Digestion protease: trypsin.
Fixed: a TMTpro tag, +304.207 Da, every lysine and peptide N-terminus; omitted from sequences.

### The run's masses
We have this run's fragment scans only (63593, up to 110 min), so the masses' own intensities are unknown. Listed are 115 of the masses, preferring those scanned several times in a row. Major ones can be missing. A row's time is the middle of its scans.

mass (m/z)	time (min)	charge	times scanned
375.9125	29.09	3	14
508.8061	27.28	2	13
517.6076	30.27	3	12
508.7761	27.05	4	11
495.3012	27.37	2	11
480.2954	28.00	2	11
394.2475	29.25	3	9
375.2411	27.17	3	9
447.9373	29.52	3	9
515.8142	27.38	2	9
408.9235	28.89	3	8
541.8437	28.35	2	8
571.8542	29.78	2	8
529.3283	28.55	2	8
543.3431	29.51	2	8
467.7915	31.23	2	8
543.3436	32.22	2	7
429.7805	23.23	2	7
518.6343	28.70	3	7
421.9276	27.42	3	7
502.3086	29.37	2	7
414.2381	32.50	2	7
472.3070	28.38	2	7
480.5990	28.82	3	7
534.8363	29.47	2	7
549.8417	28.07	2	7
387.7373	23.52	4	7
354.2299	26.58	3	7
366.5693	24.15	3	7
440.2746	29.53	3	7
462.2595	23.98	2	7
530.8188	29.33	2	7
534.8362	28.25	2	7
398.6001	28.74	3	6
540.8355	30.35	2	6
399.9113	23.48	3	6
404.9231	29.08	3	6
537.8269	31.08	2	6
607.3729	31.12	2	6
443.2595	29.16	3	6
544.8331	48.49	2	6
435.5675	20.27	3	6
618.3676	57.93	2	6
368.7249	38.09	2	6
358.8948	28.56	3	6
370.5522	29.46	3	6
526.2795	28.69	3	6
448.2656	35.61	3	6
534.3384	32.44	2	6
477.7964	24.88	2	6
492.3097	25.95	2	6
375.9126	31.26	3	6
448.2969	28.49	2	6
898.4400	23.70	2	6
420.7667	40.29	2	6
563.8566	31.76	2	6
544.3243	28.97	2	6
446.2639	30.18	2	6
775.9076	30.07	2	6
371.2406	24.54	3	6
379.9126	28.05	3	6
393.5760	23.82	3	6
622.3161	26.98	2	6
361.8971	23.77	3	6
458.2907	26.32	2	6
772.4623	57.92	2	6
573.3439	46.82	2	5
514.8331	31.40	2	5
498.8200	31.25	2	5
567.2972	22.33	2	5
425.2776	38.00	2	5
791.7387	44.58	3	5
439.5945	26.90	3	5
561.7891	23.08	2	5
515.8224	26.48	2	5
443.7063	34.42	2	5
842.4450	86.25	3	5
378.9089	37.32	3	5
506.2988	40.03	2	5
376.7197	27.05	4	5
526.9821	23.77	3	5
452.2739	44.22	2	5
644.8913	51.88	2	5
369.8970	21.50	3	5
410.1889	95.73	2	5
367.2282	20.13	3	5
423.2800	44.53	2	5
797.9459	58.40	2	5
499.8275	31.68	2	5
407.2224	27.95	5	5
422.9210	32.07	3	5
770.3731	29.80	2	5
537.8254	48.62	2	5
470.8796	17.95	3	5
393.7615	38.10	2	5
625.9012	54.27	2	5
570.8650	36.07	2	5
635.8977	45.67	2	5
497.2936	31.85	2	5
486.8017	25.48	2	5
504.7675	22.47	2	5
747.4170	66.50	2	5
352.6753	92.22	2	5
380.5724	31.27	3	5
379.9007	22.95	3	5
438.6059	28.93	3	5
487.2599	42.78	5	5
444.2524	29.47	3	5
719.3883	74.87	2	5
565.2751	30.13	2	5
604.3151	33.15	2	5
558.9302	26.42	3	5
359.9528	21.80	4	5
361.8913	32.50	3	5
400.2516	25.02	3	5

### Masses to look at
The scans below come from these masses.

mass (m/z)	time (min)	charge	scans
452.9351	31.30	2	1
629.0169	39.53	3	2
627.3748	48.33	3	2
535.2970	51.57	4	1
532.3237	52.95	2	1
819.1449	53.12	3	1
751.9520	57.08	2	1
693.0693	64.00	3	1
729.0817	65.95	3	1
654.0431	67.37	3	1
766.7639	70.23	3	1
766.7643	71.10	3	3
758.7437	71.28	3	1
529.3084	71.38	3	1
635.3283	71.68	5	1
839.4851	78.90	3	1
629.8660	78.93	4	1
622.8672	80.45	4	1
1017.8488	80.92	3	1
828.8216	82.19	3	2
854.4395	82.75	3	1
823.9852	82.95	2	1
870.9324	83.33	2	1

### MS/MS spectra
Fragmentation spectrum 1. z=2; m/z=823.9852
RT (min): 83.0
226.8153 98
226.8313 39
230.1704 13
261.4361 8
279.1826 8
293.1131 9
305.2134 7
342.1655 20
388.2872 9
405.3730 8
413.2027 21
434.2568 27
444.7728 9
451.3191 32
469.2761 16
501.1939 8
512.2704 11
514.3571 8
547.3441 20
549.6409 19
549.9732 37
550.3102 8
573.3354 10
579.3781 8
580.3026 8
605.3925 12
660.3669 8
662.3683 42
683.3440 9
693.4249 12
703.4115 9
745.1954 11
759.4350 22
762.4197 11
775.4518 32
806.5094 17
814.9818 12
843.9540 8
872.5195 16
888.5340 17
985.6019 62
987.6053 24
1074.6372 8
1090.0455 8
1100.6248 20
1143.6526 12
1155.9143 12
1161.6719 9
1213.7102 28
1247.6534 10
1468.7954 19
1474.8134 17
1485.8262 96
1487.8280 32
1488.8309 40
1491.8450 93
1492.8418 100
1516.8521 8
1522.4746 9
What each peak is: [(573.34, "y5"), (660.37, "y6"), (759.44, "y7"), (872.52, "y8"), (985.60, "y9"), (1100.62, "y10"), (1213.71, "y11"), (434.26, "b1"), (547.34, "b2"), (662.37, "b3"), (775.45, "b4"), (888.53, "b5"), (987.61, "b6"), (1074.64, "b7"), (1161.67, "b8"), (469.28, "y4-NH3"), (1143.65, "b8-H2O"), (814.98, "p-H2O^2"), (305.21, "whole tag")]
Shortlist:
1. EIDLIVSSPLTR | 90%
2. ELDLIVSSPLTR | 5%
These differ only by I and L, which have the same mass.

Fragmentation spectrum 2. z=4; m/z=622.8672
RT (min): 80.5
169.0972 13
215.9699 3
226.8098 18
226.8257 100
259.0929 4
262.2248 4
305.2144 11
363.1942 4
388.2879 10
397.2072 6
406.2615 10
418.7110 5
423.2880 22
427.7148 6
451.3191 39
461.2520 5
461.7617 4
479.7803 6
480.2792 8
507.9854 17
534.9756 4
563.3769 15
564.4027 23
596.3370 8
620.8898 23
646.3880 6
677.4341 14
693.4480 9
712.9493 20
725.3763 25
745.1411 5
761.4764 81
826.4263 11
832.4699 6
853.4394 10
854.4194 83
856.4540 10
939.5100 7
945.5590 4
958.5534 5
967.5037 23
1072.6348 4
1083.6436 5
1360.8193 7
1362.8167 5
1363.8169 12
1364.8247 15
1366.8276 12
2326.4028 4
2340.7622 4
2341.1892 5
What each peak is: [(451.32, "y1"), (564.40, "y2"), (693.45, "y3"), (563.38, "y4^2"), (620.89, "y5^2"), (677.43, "y6^2"), (712.95, "y7^2"), (761.48, "y8^2"), (507.99, "y8^3"), (406.26, "b1"), (596.34, "b2"), (725.38, "b3"), (854.42, "b4"), (967.50, "b5"), (826.43, "a4"), (939.51, "a5"), (169.10, "int PA"), (259.09, "int EE"), (397.21, "int PALD"), (958.55, "int PALDKE"), (305.21, "whole tag")]
Shortlist:
1. TW[Trp->Kynurenin]EEIPALDKELK | 90%

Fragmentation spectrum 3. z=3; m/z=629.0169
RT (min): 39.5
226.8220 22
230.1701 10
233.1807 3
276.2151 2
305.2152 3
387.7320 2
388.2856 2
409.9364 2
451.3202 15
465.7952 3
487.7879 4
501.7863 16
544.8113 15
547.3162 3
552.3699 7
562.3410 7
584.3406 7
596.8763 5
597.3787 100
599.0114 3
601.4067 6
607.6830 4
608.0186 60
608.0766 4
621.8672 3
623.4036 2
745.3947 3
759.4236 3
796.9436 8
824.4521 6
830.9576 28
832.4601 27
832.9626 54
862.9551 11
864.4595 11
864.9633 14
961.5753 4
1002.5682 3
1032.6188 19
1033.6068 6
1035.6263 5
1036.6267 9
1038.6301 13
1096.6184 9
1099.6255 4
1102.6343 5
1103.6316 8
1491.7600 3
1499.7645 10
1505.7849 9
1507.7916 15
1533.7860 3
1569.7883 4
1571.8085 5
What each peak is: no assignments
Shortlist: unidentified

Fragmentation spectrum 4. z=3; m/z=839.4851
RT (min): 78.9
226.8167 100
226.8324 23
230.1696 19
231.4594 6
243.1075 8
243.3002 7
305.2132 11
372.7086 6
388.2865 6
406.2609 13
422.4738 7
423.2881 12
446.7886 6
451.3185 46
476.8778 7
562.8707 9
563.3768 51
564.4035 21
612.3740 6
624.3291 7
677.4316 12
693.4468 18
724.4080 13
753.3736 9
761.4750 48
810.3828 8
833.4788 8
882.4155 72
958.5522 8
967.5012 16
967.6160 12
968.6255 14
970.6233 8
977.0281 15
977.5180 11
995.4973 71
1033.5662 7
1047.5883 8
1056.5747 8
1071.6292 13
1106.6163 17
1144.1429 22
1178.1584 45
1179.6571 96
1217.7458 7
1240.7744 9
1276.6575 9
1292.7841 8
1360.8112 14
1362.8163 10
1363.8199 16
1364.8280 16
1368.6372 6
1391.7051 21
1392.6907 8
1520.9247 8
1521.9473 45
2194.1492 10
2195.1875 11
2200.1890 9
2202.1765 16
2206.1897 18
Relative to scan 2, this peptide measures about 27.99 Da heavier. Recurring here: scan 2's b1, y1, y2, y3, y4^2, y6^2 and y8^2. Shifted by that mass: that scan's b2 to 624.33, b3 to 753.37, b4 to 882.42, b5 to 995.50.
What each peak is: [(451.32, "y1"), (564.40, "y2"), (693.45, "y3"), (563.38, "y4^2"), (1240.77, "y5"), (677.43, "y6^2"), (1521.95, "y8"), (761.48, "y8^2"), (406.26, "b1"), (624.33, "b2"), (753.37, "b3"), (882.42, "b4"), (995.50, "b5"), (1391.71, "b9"), (977.03, "b11^2"), (1033.57, "b12^2"), (612.37, "y5-NH3^2"), (1047.59, "y12-NH3^2"), (967.50, "a5"), (833.48, "p-H2O^3"), (958.55, "int PALDKE"), (305.21, "whole tag")]
Shortlist:
1. TW[Dioxidation]EEIPALDKELK | 90%

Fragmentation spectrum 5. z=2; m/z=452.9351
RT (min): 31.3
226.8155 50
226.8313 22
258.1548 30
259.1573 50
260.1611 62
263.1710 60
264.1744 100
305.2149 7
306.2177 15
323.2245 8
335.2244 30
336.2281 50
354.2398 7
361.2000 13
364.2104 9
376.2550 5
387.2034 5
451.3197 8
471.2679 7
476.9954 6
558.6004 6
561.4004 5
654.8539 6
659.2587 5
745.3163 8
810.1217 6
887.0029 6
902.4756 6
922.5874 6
What each peak is: no assignments
Shortlist: none found

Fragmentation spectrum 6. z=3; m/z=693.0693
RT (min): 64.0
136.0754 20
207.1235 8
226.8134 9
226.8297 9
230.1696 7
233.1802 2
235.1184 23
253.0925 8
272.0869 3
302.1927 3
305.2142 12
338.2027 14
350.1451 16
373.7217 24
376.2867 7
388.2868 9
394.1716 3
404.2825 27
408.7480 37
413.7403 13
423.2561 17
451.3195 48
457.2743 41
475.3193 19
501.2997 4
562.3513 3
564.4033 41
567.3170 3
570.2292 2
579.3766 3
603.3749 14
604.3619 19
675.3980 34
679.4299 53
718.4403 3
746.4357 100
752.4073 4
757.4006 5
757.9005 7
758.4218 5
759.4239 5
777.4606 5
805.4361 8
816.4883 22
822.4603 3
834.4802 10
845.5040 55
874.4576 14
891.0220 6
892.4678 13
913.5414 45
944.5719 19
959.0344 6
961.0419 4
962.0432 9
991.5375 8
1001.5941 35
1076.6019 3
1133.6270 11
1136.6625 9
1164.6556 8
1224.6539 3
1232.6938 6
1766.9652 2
What each peak is: [(451.32, "y1"), (564.40, "y2"), (679.43, "y3"), (816.49, "y4"), (408.75, "y4^2"), (913.54, "y5"), (457.27, "y5^2"), (1076.60, "y6"), (1133.63, "y7"), (567.32, "y7^2"), (1232.69, "y8"), (404.28, "b1"), (475.32, "b2"), (604.36, "b3"), (675.40, "b4"), (746.44, "b5"), (845.50, "b6"), (944.57, "b7"), (1001.59, "b8"), (1164.66, "b9"), (757.40, "b12^2"), (376.29, "a1"), (718.44, "a5"), (1136.66, "a9"), (207.12, "int PH-CO"), (235.12, "int PH"), (253.09, "int HD"), (350.15, "int PHD"), (136.08, "immonium Y"), (305.21, "whole tag"), (757.90, "b12^2 iso1")]
Shortlist:
1. VAEAAVVGYPHDIK | 99%
Likely interfering peptide: VAQSDSVINGLKEENQK/4 at m/z 693.65, with y2 579.38, b3 603.37, b5 805.44, y4 822.46, b6 892.47, b7 991.54

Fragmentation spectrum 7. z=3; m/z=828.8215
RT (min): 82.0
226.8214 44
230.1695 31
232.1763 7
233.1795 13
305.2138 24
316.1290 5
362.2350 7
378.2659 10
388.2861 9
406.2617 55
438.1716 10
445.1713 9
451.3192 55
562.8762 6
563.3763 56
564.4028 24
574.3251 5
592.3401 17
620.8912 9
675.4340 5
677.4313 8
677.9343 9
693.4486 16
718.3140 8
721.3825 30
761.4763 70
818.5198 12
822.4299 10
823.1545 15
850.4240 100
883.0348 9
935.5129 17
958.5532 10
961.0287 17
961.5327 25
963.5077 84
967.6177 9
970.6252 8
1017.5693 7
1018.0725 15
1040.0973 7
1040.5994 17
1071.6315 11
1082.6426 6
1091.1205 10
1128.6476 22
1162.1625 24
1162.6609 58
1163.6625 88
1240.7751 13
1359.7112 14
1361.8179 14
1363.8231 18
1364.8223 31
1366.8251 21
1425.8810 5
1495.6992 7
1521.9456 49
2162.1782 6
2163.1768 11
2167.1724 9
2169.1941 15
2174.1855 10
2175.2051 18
Compared with scan 2, this peptide measures about 4.00 Da lighter. Recurring here: that scan's b1, y1, y2, y3, y4^2, y5^2, y6^2 and y8^2. Moved by the same mass: that scan's b2 to 592.34, b3 to 721.38, b4 to 850.42, b5 to 963.51.
What each peak is: [(451.32, "y1"), (564.40, "y2"), (693.45, "y3"), (563.38, "y4^2"), (1240.78, "y5"), (620.89, "y5^2"), (677.43, "y6^2"), (1521.95, "y8"), (761.48, "y8^2"), (1040.10, "y12^2"), (406.26, "b1"), (592.34, "b2"), (721.38, "b3"), (850.42, "b4"), (963.51, "b5"), (1359.71, "b9"), (961.03, "b11^2"), (1017.57, "b12^2"), (675.43, "y3-H2O"), (574.33, "b2-H2O"), (378.27, "a1"), (822.43, "a4"), (935.51, "a5"), (316.13, "int WE"), (445.17, "int WEE"), (958.55, "int PALDKE"), (305.21, "whole tag"), (677.93, "y6^2 iso1"), (961.53, "b11^2 iso1"), (1018.07, "b12^2 iso1"), (1040.60, "y12^2 iso1")]
Shortlist:
1. TWEEIPALDKELK | 99%

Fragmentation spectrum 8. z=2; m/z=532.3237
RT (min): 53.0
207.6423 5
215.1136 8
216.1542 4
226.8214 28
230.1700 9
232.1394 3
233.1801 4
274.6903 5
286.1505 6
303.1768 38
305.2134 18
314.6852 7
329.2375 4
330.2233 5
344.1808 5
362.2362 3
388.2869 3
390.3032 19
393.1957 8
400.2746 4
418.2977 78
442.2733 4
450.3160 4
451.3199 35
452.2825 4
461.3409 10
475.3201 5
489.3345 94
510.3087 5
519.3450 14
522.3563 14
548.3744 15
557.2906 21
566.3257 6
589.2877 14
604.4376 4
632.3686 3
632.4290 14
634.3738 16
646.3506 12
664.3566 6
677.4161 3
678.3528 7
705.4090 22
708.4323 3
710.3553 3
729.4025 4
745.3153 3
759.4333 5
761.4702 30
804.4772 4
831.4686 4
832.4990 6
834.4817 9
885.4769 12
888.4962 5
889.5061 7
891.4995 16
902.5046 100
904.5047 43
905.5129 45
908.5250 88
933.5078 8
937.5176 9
What each peak is: [(232.14, "y2"), (303.18, "y3"), (646.35, "y6"), (418.30, "b1"), (519.35, "b2"), (632.43, "b3"), (761.47, "b4"), (215.11, "y2-NH3"), (286.15, "y3-NH3"), (390.30, "a1"), (604.44, "a3"), (344.18, "int TLE"), (305.21, "whole tag")]
Shortlist:
1. LTLEAGR | 95%

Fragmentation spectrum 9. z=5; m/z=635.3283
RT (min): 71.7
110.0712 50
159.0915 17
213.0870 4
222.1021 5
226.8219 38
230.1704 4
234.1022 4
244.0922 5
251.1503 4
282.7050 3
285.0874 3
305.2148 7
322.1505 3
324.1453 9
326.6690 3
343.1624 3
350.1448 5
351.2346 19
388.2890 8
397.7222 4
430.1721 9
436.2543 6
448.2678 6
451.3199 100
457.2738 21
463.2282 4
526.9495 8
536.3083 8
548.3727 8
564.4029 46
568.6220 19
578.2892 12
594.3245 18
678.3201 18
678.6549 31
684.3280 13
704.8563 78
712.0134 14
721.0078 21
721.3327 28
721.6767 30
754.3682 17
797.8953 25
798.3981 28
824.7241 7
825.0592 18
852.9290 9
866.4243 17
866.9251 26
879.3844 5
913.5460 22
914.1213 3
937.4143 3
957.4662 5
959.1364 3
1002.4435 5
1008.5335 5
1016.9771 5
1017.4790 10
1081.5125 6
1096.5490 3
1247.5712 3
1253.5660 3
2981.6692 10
What each peak is: [(451.32, "y1"), (564.40, "y2"), (282.71, "y2^2"), (351.23, "y3^2"), (913.55, "y5"), (457.27, "y5^2"), (526.95, "y10^3"), (436.25, "b1"), (594.32, "b3"), (1008.53, "b7"), (704.86, "b10^2"), (797.90, "b11^2"), (866.42, "b12^2"), (1016.98, "b14^2"), (678.32, "b14^3"), (721.01, "b15^3"), (824.72, "b18^3"), (448.27, "y5-H2O^2"), (213.09, "int PD"), (244.09, "int DQ"), (251.15, "int HL"), (324.15, "int WH"), (343.16, "int DQV"), (350.14, "int PDH"), (430.17, "int WDQ"), (463.23, "int PDHL"), (110.07, "immonium H"), (159.09, "immonium W"), (305.21, "whole tag"), (678.65, "b14^3 iso1"), (798.40, "b11^2 iso1"), (825.06, "b18^3 iso1"), (866.93, "b12^2 iso1"), (1017.48, "b14^2 iso1")]
Shortlist:
1. MTGVTVDREDWHWDQVPDHLK | 99%

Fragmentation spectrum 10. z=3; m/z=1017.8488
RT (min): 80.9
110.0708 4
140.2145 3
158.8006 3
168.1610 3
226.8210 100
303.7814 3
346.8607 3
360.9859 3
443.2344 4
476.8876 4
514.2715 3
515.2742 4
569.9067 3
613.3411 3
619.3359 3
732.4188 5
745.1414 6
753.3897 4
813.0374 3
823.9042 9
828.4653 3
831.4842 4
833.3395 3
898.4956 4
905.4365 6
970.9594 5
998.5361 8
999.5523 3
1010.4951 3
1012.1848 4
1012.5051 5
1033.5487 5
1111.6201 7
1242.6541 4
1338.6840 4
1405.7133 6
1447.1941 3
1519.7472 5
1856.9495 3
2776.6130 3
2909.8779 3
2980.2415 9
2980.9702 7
What each peak is: [(443.23, "y4"), (514.27, "y5"), (613.34, "y6"), (998.54, "y10"), (1111.62, "y11"), (1242.65, "y12"), (1405.71, "y13"), (1519.75, "y14"), (619.34, "b4"), (732.42, "b5"), (831.48, "b6"), (1033.55, "b8"), (1338.68, "b11"), (823.90, "b14^2"), (905.44, "b15^2"), (970.96, "b16^2"), (110.07, "immonium H")]
Shortlist:
1. EAGGIVSDFTGGHNYMLTGNIVAGNPR | 99%

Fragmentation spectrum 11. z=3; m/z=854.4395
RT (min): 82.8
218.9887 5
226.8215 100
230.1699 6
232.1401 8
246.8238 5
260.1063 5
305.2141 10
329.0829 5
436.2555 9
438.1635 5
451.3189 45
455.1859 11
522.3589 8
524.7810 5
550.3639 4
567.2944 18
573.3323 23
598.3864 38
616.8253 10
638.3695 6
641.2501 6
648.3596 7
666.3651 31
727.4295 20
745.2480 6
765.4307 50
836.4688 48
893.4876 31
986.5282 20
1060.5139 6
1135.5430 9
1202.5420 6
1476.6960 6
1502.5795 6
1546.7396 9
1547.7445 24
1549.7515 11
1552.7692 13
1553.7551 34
What each peak is: [(451.32, "y1"), (598.39, "y2"), (727.43, "y3"), (986.53, "y5"), (436.26, "b1"), (567.29, "b2"), (666.37, "b3"), (765.43, "b4"), (836.47, "b5"), (893.49, "b6"), (1553.76, "y10-H2O"), (638.37, "a3"), (260.11, "int MQ"), (455.19, "int PNQD"), (305.21, "whole tag")]
Shortlist:
1. MMVVAGPNQDEVMQEFK | 99%

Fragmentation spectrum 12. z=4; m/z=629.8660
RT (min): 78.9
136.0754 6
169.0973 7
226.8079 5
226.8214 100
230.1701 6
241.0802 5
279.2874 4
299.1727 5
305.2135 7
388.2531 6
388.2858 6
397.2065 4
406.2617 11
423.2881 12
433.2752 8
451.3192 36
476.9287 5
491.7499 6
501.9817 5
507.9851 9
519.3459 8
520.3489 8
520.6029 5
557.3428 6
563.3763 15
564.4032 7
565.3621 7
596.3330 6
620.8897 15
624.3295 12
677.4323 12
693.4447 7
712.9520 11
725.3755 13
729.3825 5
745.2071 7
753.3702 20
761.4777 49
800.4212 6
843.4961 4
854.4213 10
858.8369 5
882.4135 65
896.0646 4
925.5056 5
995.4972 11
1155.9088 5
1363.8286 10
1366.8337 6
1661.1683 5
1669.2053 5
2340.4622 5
The same neutral mass as scan 4, at another charge and at about the same time. Shared peaks include that scan's b4, b5, y1, y2, y3, y4^2, y6^2 and y8^2.
What each peak is: [(451.32, "y1"), (564.40, "y2"), (693.44, "y3"), (563.38, "y4^2"), (620.89, "y5^2"), (677.43, "y6^2"), (712.95, "y7^2"), (761.48, "y8^2"), (507.99, "y8^3"), (406.26, "b1"), (624.33, "b2"), (753.37, "b3"), (882.41, "b4"), (995.50, "b5"), (596.33, "a2"), (725.38, "a3"), (854.42, "a4"), (169.10, "int PA"), (397.21, "int PALD"), (305.21, "whole tag")]
Shortlist:
1. TW[Dioxidation]EEIPALDKELK | 90%

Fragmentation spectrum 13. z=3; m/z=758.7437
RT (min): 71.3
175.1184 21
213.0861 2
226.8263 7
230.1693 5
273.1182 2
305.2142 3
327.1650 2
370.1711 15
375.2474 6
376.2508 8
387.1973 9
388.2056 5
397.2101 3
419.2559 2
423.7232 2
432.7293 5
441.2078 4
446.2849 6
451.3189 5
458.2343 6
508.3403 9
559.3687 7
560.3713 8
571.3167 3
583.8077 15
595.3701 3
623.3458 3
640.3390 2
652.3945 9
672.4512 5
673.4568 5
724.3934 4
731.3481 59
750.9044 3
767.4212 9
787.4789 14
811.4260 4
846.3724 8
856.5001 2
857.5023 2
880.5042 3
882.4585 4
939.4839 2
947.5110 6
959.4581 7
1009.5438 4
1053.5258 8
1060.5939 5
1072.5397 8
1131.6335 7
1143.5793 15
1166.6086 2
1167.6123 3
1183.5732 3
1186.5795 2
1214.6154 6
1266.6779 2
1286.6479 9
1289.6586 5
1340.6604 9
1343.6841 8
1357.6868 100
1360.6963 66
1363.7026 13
What each peak is: [(451.32, "y1"), (508.34, "y2"), (595.37, "y3"), (652.39, "y4"), (767.42, "y5"), (880.50, "y6"), (1009.54, "y7"), (419.26, "b1"), (623.35, "b3"), (724.39, "b4"), (811.43, "b5"), (882.46, "b6"), (939.48, "b7"), (1053.53, "b8"), (1166.61, "b9"), (305.21, "whole tag"), (1167.61, "b9 iso1")]
Shortlist:
1. NFGTSAGNLVELDGSGK | 90%

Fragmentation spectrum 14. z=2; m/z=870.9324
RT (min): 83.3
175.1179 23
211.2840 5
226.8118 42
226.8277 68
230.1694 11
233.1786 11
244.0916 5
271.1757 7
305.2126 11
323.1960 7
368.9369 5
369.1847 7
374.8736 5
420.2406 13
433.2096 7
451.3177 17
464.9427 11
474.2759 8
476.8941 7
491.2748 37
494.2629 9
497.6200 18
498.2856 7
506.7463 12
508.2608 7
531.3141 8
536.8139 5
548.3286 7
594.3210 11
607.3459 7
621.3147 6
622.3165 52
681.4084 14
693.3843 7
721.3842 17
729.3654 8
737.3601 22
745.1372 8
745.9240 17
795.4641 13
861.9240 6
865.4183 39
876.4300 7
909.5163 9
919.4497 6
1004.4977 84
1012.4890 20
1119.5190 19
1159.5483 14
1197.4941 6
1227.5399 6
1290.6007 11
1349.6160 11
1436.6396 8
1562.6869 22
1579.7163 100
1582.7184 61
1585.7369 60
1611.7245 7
What each peak is: [(175.12, "y1"), (729.37, "y5"), (876.43, "y6"), (1004.50, "y7"), (1119.52, "y8"), (1349.62, "y10"), (737.36, "b4"), (865.42, "b5"), (1012.49, "b6"), (1159.55, "b7"), (1290.60, "b8"), (271.18, "y2-NH3"), (1436.64, "b9-NH3"), (861.92, "p-H2O^2"), (305.21, "whole tag")]
Shortlist:
1. STEDQFFMYLR | 99%

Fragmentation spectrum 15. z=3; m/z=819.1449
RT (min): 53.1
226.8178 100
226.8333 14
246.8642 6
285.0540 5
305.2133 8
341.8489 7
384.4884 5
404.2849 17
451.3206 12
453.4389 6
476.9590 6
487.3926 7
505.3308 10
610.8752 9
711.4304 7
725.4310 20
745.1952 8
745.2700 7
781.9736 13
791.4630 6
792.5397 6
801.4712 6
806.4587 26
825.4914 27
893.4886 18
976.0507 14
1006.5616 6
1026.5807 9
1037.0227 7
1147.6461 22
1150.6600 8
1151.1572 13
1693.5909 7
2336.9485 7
What each peak is: [(451.32, "y1"), (806.46, "y4"), (893.49, "y5"), (1006.56, "y6"), (976.05, "y12^2"), (1026.58, "y13^2"), (404.28, "b1"), (505.33, "b2"), (610.88, "b6^2"), (725.43, "b8^2"), (781.97, "b9^2"), (825.49, "b10^2"), (305.21, "whole tag")]
Shortlist:
1. VTPKGETQLSPEEK | 99%

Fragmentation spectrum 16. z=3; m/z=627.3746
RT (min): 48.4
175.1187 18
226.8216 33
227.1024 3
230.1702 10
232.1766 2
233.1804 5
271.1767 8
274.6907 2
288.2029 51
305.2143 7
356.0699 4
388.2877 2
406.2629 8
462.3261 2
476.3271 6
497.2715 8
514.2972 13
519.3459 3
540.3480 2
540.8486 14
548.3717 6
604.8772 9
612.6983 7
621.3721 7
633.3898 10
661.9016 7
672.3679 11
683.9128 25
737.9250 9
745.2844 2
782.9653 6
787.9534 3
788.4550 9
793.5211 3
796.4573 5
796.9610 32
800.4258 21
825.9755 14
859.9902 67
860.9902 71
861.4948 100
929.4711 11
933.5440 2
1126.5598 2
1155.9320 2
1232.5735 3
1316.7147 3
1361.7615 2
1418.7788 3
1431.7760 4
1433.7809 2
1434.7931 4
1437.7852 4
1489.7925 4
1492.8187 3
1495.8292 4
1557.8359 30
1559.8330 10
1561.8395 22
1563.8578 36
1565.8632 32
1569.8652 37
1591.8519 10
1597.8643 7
What each peak is: [(175.12, "y1"), (288.20, "y2"), (514.30, "y4"), (672.37, "y6"), (800.43, "y7"), (929.47, "y8"), (1361.76, "y9"), (737.93, "y10^2"), (406.26, "b1"), (519.35, "b2"), (476.33, "b3^2"), (540.85, "b4^2"), (604.88, "b5^2"), (633.39, "b6^2"), (683.91, "b7^2"), (796.96, "b9^2"), (271.18, "y2-NH3"), (497.27, "y4-NH3"), (787.95, "b9-H2O^2"), (621.37, "p-H2O^3"), (305.21, "whole tag")]
Shortlist:
1. TLKEQGTPEIR | 99%

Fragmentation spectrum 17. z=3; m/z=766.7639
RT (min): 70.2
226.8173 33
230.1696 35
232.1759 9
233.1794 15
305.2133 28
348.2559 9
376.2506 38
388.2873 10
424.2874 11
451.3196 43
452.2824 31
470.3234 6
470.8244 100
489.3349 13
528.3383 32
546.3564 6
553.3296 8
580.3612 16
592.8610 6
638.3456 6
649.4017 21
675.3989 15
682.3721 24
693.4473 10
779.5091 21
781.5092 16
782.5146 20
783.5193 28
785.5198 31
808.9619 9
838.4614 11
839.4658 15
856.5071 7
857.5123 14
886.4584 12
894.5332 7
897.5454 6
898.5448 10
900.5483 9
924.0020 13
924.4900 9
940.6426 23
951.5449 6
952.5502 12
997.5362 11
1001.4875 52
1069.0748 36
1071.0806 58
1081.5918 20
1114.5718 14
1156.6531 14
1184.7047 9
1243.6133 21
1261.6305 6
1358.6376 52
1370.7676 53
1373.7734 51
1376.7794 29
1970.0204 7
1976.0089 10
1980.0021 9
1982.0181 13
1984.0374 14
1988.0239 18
What each peak is: [(451.32, "y1"), (940.64, "y3"), (470.82, "y3^2"), (528.34, "y4^2"), (1184.70, "y5"), (592.86, "y5^2"), (649.40, "y6^2"), (808.96, "y9^2"), (924.00, "y11^2"), (452.28, "b1"), (553.33, "b2"), (682.37, "b3"), (886.46, "b5"), (1001.49, "b6"), (1114.57, "b7"), (1243.61, "b8"), (1358.64, "b9"), (924.49, "b11^2"), (424.29, "a1"), (305.21, "whole tag")]
Shortlist:
1. FTEGFDIEN[Deamidated]GKK | 99%

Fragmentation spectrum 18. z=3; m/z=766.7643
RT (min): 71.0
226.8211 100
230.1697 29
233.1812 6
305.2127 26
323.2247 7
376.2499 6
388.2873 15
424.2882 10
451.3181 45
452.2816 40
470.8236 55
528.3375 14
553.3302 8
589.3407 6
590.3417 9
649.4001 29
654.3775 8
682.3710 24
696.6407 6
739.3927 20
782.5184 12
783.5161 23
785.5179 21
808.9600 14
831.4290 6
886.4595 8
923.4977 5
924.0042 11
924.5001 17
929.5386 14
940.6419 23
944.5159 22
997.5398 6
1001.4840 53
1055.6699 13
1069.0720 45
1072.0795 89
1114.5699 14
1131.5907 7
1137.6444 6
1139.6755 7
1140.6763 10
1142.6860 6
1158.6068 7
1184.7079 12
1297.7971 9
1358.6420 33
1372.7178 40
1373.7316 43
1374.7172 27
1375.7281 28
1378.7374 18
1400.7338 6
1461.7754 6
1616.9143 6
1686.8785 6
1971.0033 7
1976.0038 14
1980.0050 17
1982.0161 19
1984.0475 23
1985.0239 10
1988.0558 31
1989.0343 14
Same precursor as scan 17. Shared peaks include scan 17's y1, y3, y3^2, y4^2, y5, y6^2, y9^2 and y11^2.
What each peak is: [(451.32, "y1"), (940.64, "y3"), (470.82, "y3^2"), (1055.67, "y4"), (528.34, "y4^2"), (1184.71, "y5"), (1297.80, "y6"), (649.40, "y6^2"), (1616.91, "y9"), (808.96, "y9^2"), (924.00, "y11^2"), (452.28, "b1"), (553.33, "b2"), (682.37, "b3"), (739.39, "b4"), (886.46, "b5"), (1001.48, "b6"), (1114.57, "b7"), (1358.64, "b9"), (424.29, "a1"), (654.38, "a3"), (305.21, "whole tag"), (924.50, "y11^2 iso1")]
Shortlist:
1. FTEGFDIEN[Deamidated]GKK | 99%

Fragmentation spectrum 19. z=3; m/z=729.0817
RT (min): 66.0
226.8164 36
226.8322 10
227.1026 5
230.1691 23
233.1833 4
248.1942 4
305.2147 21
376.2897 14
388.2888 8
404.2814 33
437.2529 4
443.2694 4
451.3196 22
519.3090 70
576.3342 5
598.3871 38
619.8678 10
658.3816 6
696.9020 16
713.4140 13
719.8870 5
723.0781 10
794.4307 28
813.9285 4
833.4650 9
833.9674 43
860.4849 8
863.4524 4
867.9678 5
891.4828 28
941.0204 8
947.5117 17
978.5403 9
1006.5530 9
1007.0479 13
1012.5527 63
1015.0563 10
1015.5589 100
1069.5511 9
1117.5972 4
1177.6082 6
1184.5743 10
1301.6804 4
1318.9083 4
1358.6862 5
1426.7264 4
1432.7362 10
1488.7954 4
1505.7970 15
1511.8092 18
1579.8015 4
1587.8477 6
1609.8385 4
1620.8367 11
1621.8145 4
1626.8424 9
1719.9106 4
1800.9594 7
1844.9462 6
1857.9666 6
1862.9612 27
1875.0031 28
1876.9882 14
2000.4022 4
What each peak is: [(451.32, "y1"), (598.39, "y2"), (713.41, "y3"), (860.48, "y4"), (947.51, "y5"), (1177.61, "y7"), (833.97, "y9^2"), (891.48, "y10^2"), (404.28, "b1"), (519.31, "b2"), (576.33, "b3"), (619.87, "b6^2"), (1587.85, "b9"), (794.43, "b9^2"), (867.97, "b10^2"), (376.29, "a1"), (723.08, "p-H2O^3"), (305.21, "whole tag")]
Shortlist:
1. VN[Deamidated]GKTESFDFK | 99%

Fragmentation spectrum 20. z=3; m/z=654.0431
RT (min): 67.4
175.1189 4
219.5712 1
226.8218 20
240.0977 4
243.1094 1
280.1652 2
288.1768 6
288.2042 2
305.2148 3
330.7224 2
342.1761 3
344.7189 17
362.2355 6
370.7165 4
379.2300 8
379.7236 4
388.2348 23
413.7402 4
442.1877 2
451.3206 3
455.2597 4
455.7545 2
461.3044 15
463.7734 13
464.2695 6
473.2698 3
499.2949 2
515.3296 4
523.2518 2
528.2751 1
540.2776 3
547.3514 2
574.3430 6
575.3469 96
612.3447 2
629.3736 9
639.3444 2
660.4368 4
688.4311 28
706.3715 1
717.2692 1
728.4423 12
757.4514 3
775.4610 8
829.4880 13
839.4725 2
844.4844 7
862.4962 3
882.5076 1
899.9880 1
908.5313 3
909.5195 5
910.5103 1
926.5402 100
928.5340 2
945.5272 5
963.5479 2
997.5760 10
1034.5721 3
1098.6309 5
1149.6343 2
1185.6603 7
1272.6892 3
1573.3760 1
What each peak is: [(175.12, "y1"), (288.20, "y2"), (515.33, "y4"), (629.37, "y5"), (728.44, "y6"), (829.49, "y7"), (926.54, "y8"), (463.77, "y8^2"), (997.58, "y9"), (499.29, "y9^2"), (1098.63, "y10"), (1185.66, "y11"), (1272.69, "y12"), (362.24, "b1"), (461.30, "b2"), (575.35, "b3"), (688.43, "b4"), (775.46, "b5"), (862.50, "b6"), (963.55, "b7"), (1034.57, "b8"), (612.34, "y5-NH3"), (908.53, "y8-H2O"), (909.52, "y8-NH3"), (455.26, "y8-NH3^2"), (757.45, "b5-H2O"), (844.48, "b6-H2O"), (945.53, "b7-H2O"), (547.35, "a3"), (660.44, "a4"), (243.11, "int NQ"), (342.18, "int VNQ"), (540.28, "int PTVNQ"), (639.34, "int PTVNQV"), (305.21, "whole tag")]
Shortlist:
1. GVNISSTAPTVNQVLR | 99%

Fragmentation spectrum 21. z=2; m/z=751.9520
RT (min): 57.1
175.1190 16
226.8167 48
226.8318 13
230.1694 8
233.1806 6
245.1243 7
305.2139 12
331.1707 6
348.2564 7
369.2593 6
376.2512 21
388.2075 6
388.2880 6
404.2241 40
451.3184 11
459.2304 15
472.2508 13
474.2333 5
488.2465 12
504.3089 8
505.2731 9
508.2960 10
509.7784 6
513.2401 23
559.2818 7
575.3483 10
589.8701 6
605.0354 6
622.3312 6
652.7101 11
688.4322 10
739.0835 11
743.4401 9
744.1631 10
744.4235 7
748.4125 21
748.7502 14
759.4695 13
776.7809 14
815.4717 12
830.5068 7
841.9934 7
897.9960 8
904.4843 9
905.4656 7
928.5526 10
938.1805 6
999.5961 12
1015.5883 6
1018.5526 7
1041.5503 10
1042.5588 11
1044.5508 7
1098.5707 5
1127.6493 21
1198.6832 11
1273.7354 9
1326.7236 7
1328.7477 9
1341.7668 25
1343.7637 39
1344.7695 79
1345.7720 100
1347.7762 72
What each peak is: [(175.12, "y1"), (815.47, "y8"), (928.55, "y9"), (999.60, "y10"), (1127.65, "y11"), (376.25, "b1"), (504.31, "b2"), (575.35, "b3"), (688.43, "b4"), (759.47, "b5"), (830.51, "b6"), (1015.59, "b8"), (348.26, "a1"), (743.44, "p-NH3^2"), (305.21, "whole tag")]
Shortlist:
1. AQALAAQGITVR | 99%

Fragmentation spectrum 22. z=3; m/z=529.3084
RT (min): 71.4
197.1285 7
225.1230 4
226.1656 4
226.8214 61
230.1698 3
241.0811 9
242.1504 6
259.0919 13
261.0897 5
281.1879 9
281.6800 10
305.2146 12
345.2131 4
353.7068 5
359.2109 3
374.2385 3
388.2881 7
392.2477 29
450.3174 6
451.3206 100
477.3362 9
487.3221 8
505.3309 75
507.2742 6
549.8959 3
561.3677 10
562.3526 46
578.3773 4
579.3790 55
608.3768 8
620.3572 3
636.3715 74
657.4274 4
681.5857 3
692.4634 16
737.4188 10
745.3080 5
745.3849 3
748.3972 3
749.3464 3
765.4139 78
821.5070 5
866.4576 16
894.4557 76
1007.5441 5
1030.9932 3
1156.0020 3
What each peak is: [(451.32, "y1"), (226.17, "y1^2"), (579.38, "y2"), (692.46, "y3"), (821.51, "y4"), (392.25, "b1"), (505.33, "b2"), (636.37, "b3"), (765.41, "b4"), (894.46, "b5"), (1007.54, "b6"), (561.37, "y2-H2O"), (562.35, "y2-NH3"), (281.68, "y2-NH3^2"), (487.32, "b2-H2O"), (477.34, "a2"), (608.38, "a3"), (737.42, "a4"), (866.46, "a5"), (241.08, "int EE-H2O"), (242.15, "int LQ"), (259.09, "int EE"), (261.09, "int ME"), (305.21, "whole tag")]
Shortlist:
1. SLMEELQK | 99%

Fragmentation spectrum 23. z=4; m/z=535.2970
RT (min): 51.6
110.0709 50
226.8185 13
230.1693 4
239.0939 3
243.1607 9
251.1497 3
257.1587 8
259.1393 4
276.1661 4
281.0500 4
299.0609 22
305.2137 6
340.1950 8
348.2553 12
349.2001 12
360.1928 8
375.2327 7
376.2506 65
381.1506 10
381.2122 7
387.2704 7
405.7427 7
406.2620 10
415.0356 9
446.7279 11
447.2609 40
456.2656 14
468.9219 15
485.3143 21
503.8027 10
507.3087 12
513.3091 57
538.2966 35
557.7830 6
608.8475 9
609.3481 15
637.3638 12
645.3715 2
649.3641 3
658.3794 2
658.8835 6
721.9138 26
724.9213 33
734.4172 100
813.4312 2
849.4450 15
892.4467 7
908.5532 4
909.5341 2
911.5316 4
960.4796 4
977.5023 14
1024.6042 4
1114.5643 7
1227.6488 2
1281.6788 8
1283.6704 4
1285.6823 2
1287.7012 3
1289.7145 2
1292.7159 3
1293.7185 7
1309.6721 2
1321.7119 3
What each peak is: [(276.17, "y2"), (375.23, "y3"), (538.30, "y4"), (637.36, "y5"), (734.42, "y6"), (849.45, "y7"), (977.50, "y8"), (1114.56, "y9"), (557.78, "y9^2"), (1227.65, "y10"), (813.43, "y14^2"), (376.25, "b1"), (513.31, "b2"), (257.16, "b2^2"), (349.20, "b4^2"), (405.74, "b5^2"), (911.53, "b6"), (456.27, "b6^2"), (1024.60, "b7"), (1289.71, "b9"), (645.37, "b9^2"), (468.92, "b10^3"), (259.14, "y2-NH3"), (960.48, "y8-NH3"), (340.20, "b4-H2O^2"), (447.26, "b6-H2O^2"), (503.80, "b7-H2O^2"), (348.26, "a1"), (485.31, "a2"), (251.15, "int LH"), (360.19, "int PVY"), (381.15, "int HQD"), (649.36, "int PSLTLH"), (110.07, "immonium H"), (305.21, "whole tag")]
Shortlist:
1. AHPSLTLHQDPVYVTR | 99%

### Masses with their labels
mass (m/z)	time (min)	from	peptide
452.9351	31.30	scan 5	unassigned
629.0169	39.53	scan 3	unassigned
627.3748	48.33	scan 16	TLKEQGTPEIR
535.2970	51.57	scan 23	AHPSLTLHQDPVYVTR
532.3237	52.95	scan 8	LTLEAGR
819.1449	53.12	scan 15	VTPKGETQLSPEEK
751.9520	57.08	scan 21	AQALAAQGITVR
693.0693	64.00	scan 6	VAEAAVVGYPHDIK
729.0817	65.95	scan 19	VN[Deamidated]GKTESFDFK
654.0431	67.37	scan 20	GVNISSTAPTVNQVLR
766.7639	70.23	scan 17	FTEGFDIEN[Deamidated]GKK
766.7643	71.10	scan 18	FTEGFDIEN[Deamidated]GKK
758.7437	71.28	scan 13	NFGTSAGNLVELDGSGK
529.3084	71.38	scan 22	SLMEELQK
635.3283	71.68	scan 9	MTGVTVDREDWHWDQVPDHLK
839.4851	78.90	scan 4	TW[Dioxidation]EEIPALDKELK
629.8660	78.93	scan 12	TW[Dioxidation]EEIPALDKELK
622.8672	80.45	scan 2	TW[Trp->Kynurenin]EEIPALDKELK
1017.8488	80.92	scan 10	EAGGIVSDFTGGHNYMLTGNIVAGNPR
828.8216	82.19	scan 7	TWEEIPALDKELK
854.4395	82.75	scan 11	MMVVAGPNQDEVMQEFK
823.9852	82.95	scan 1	EIDLIVSSPLTR
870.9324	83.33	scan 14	STEDQFFMYLR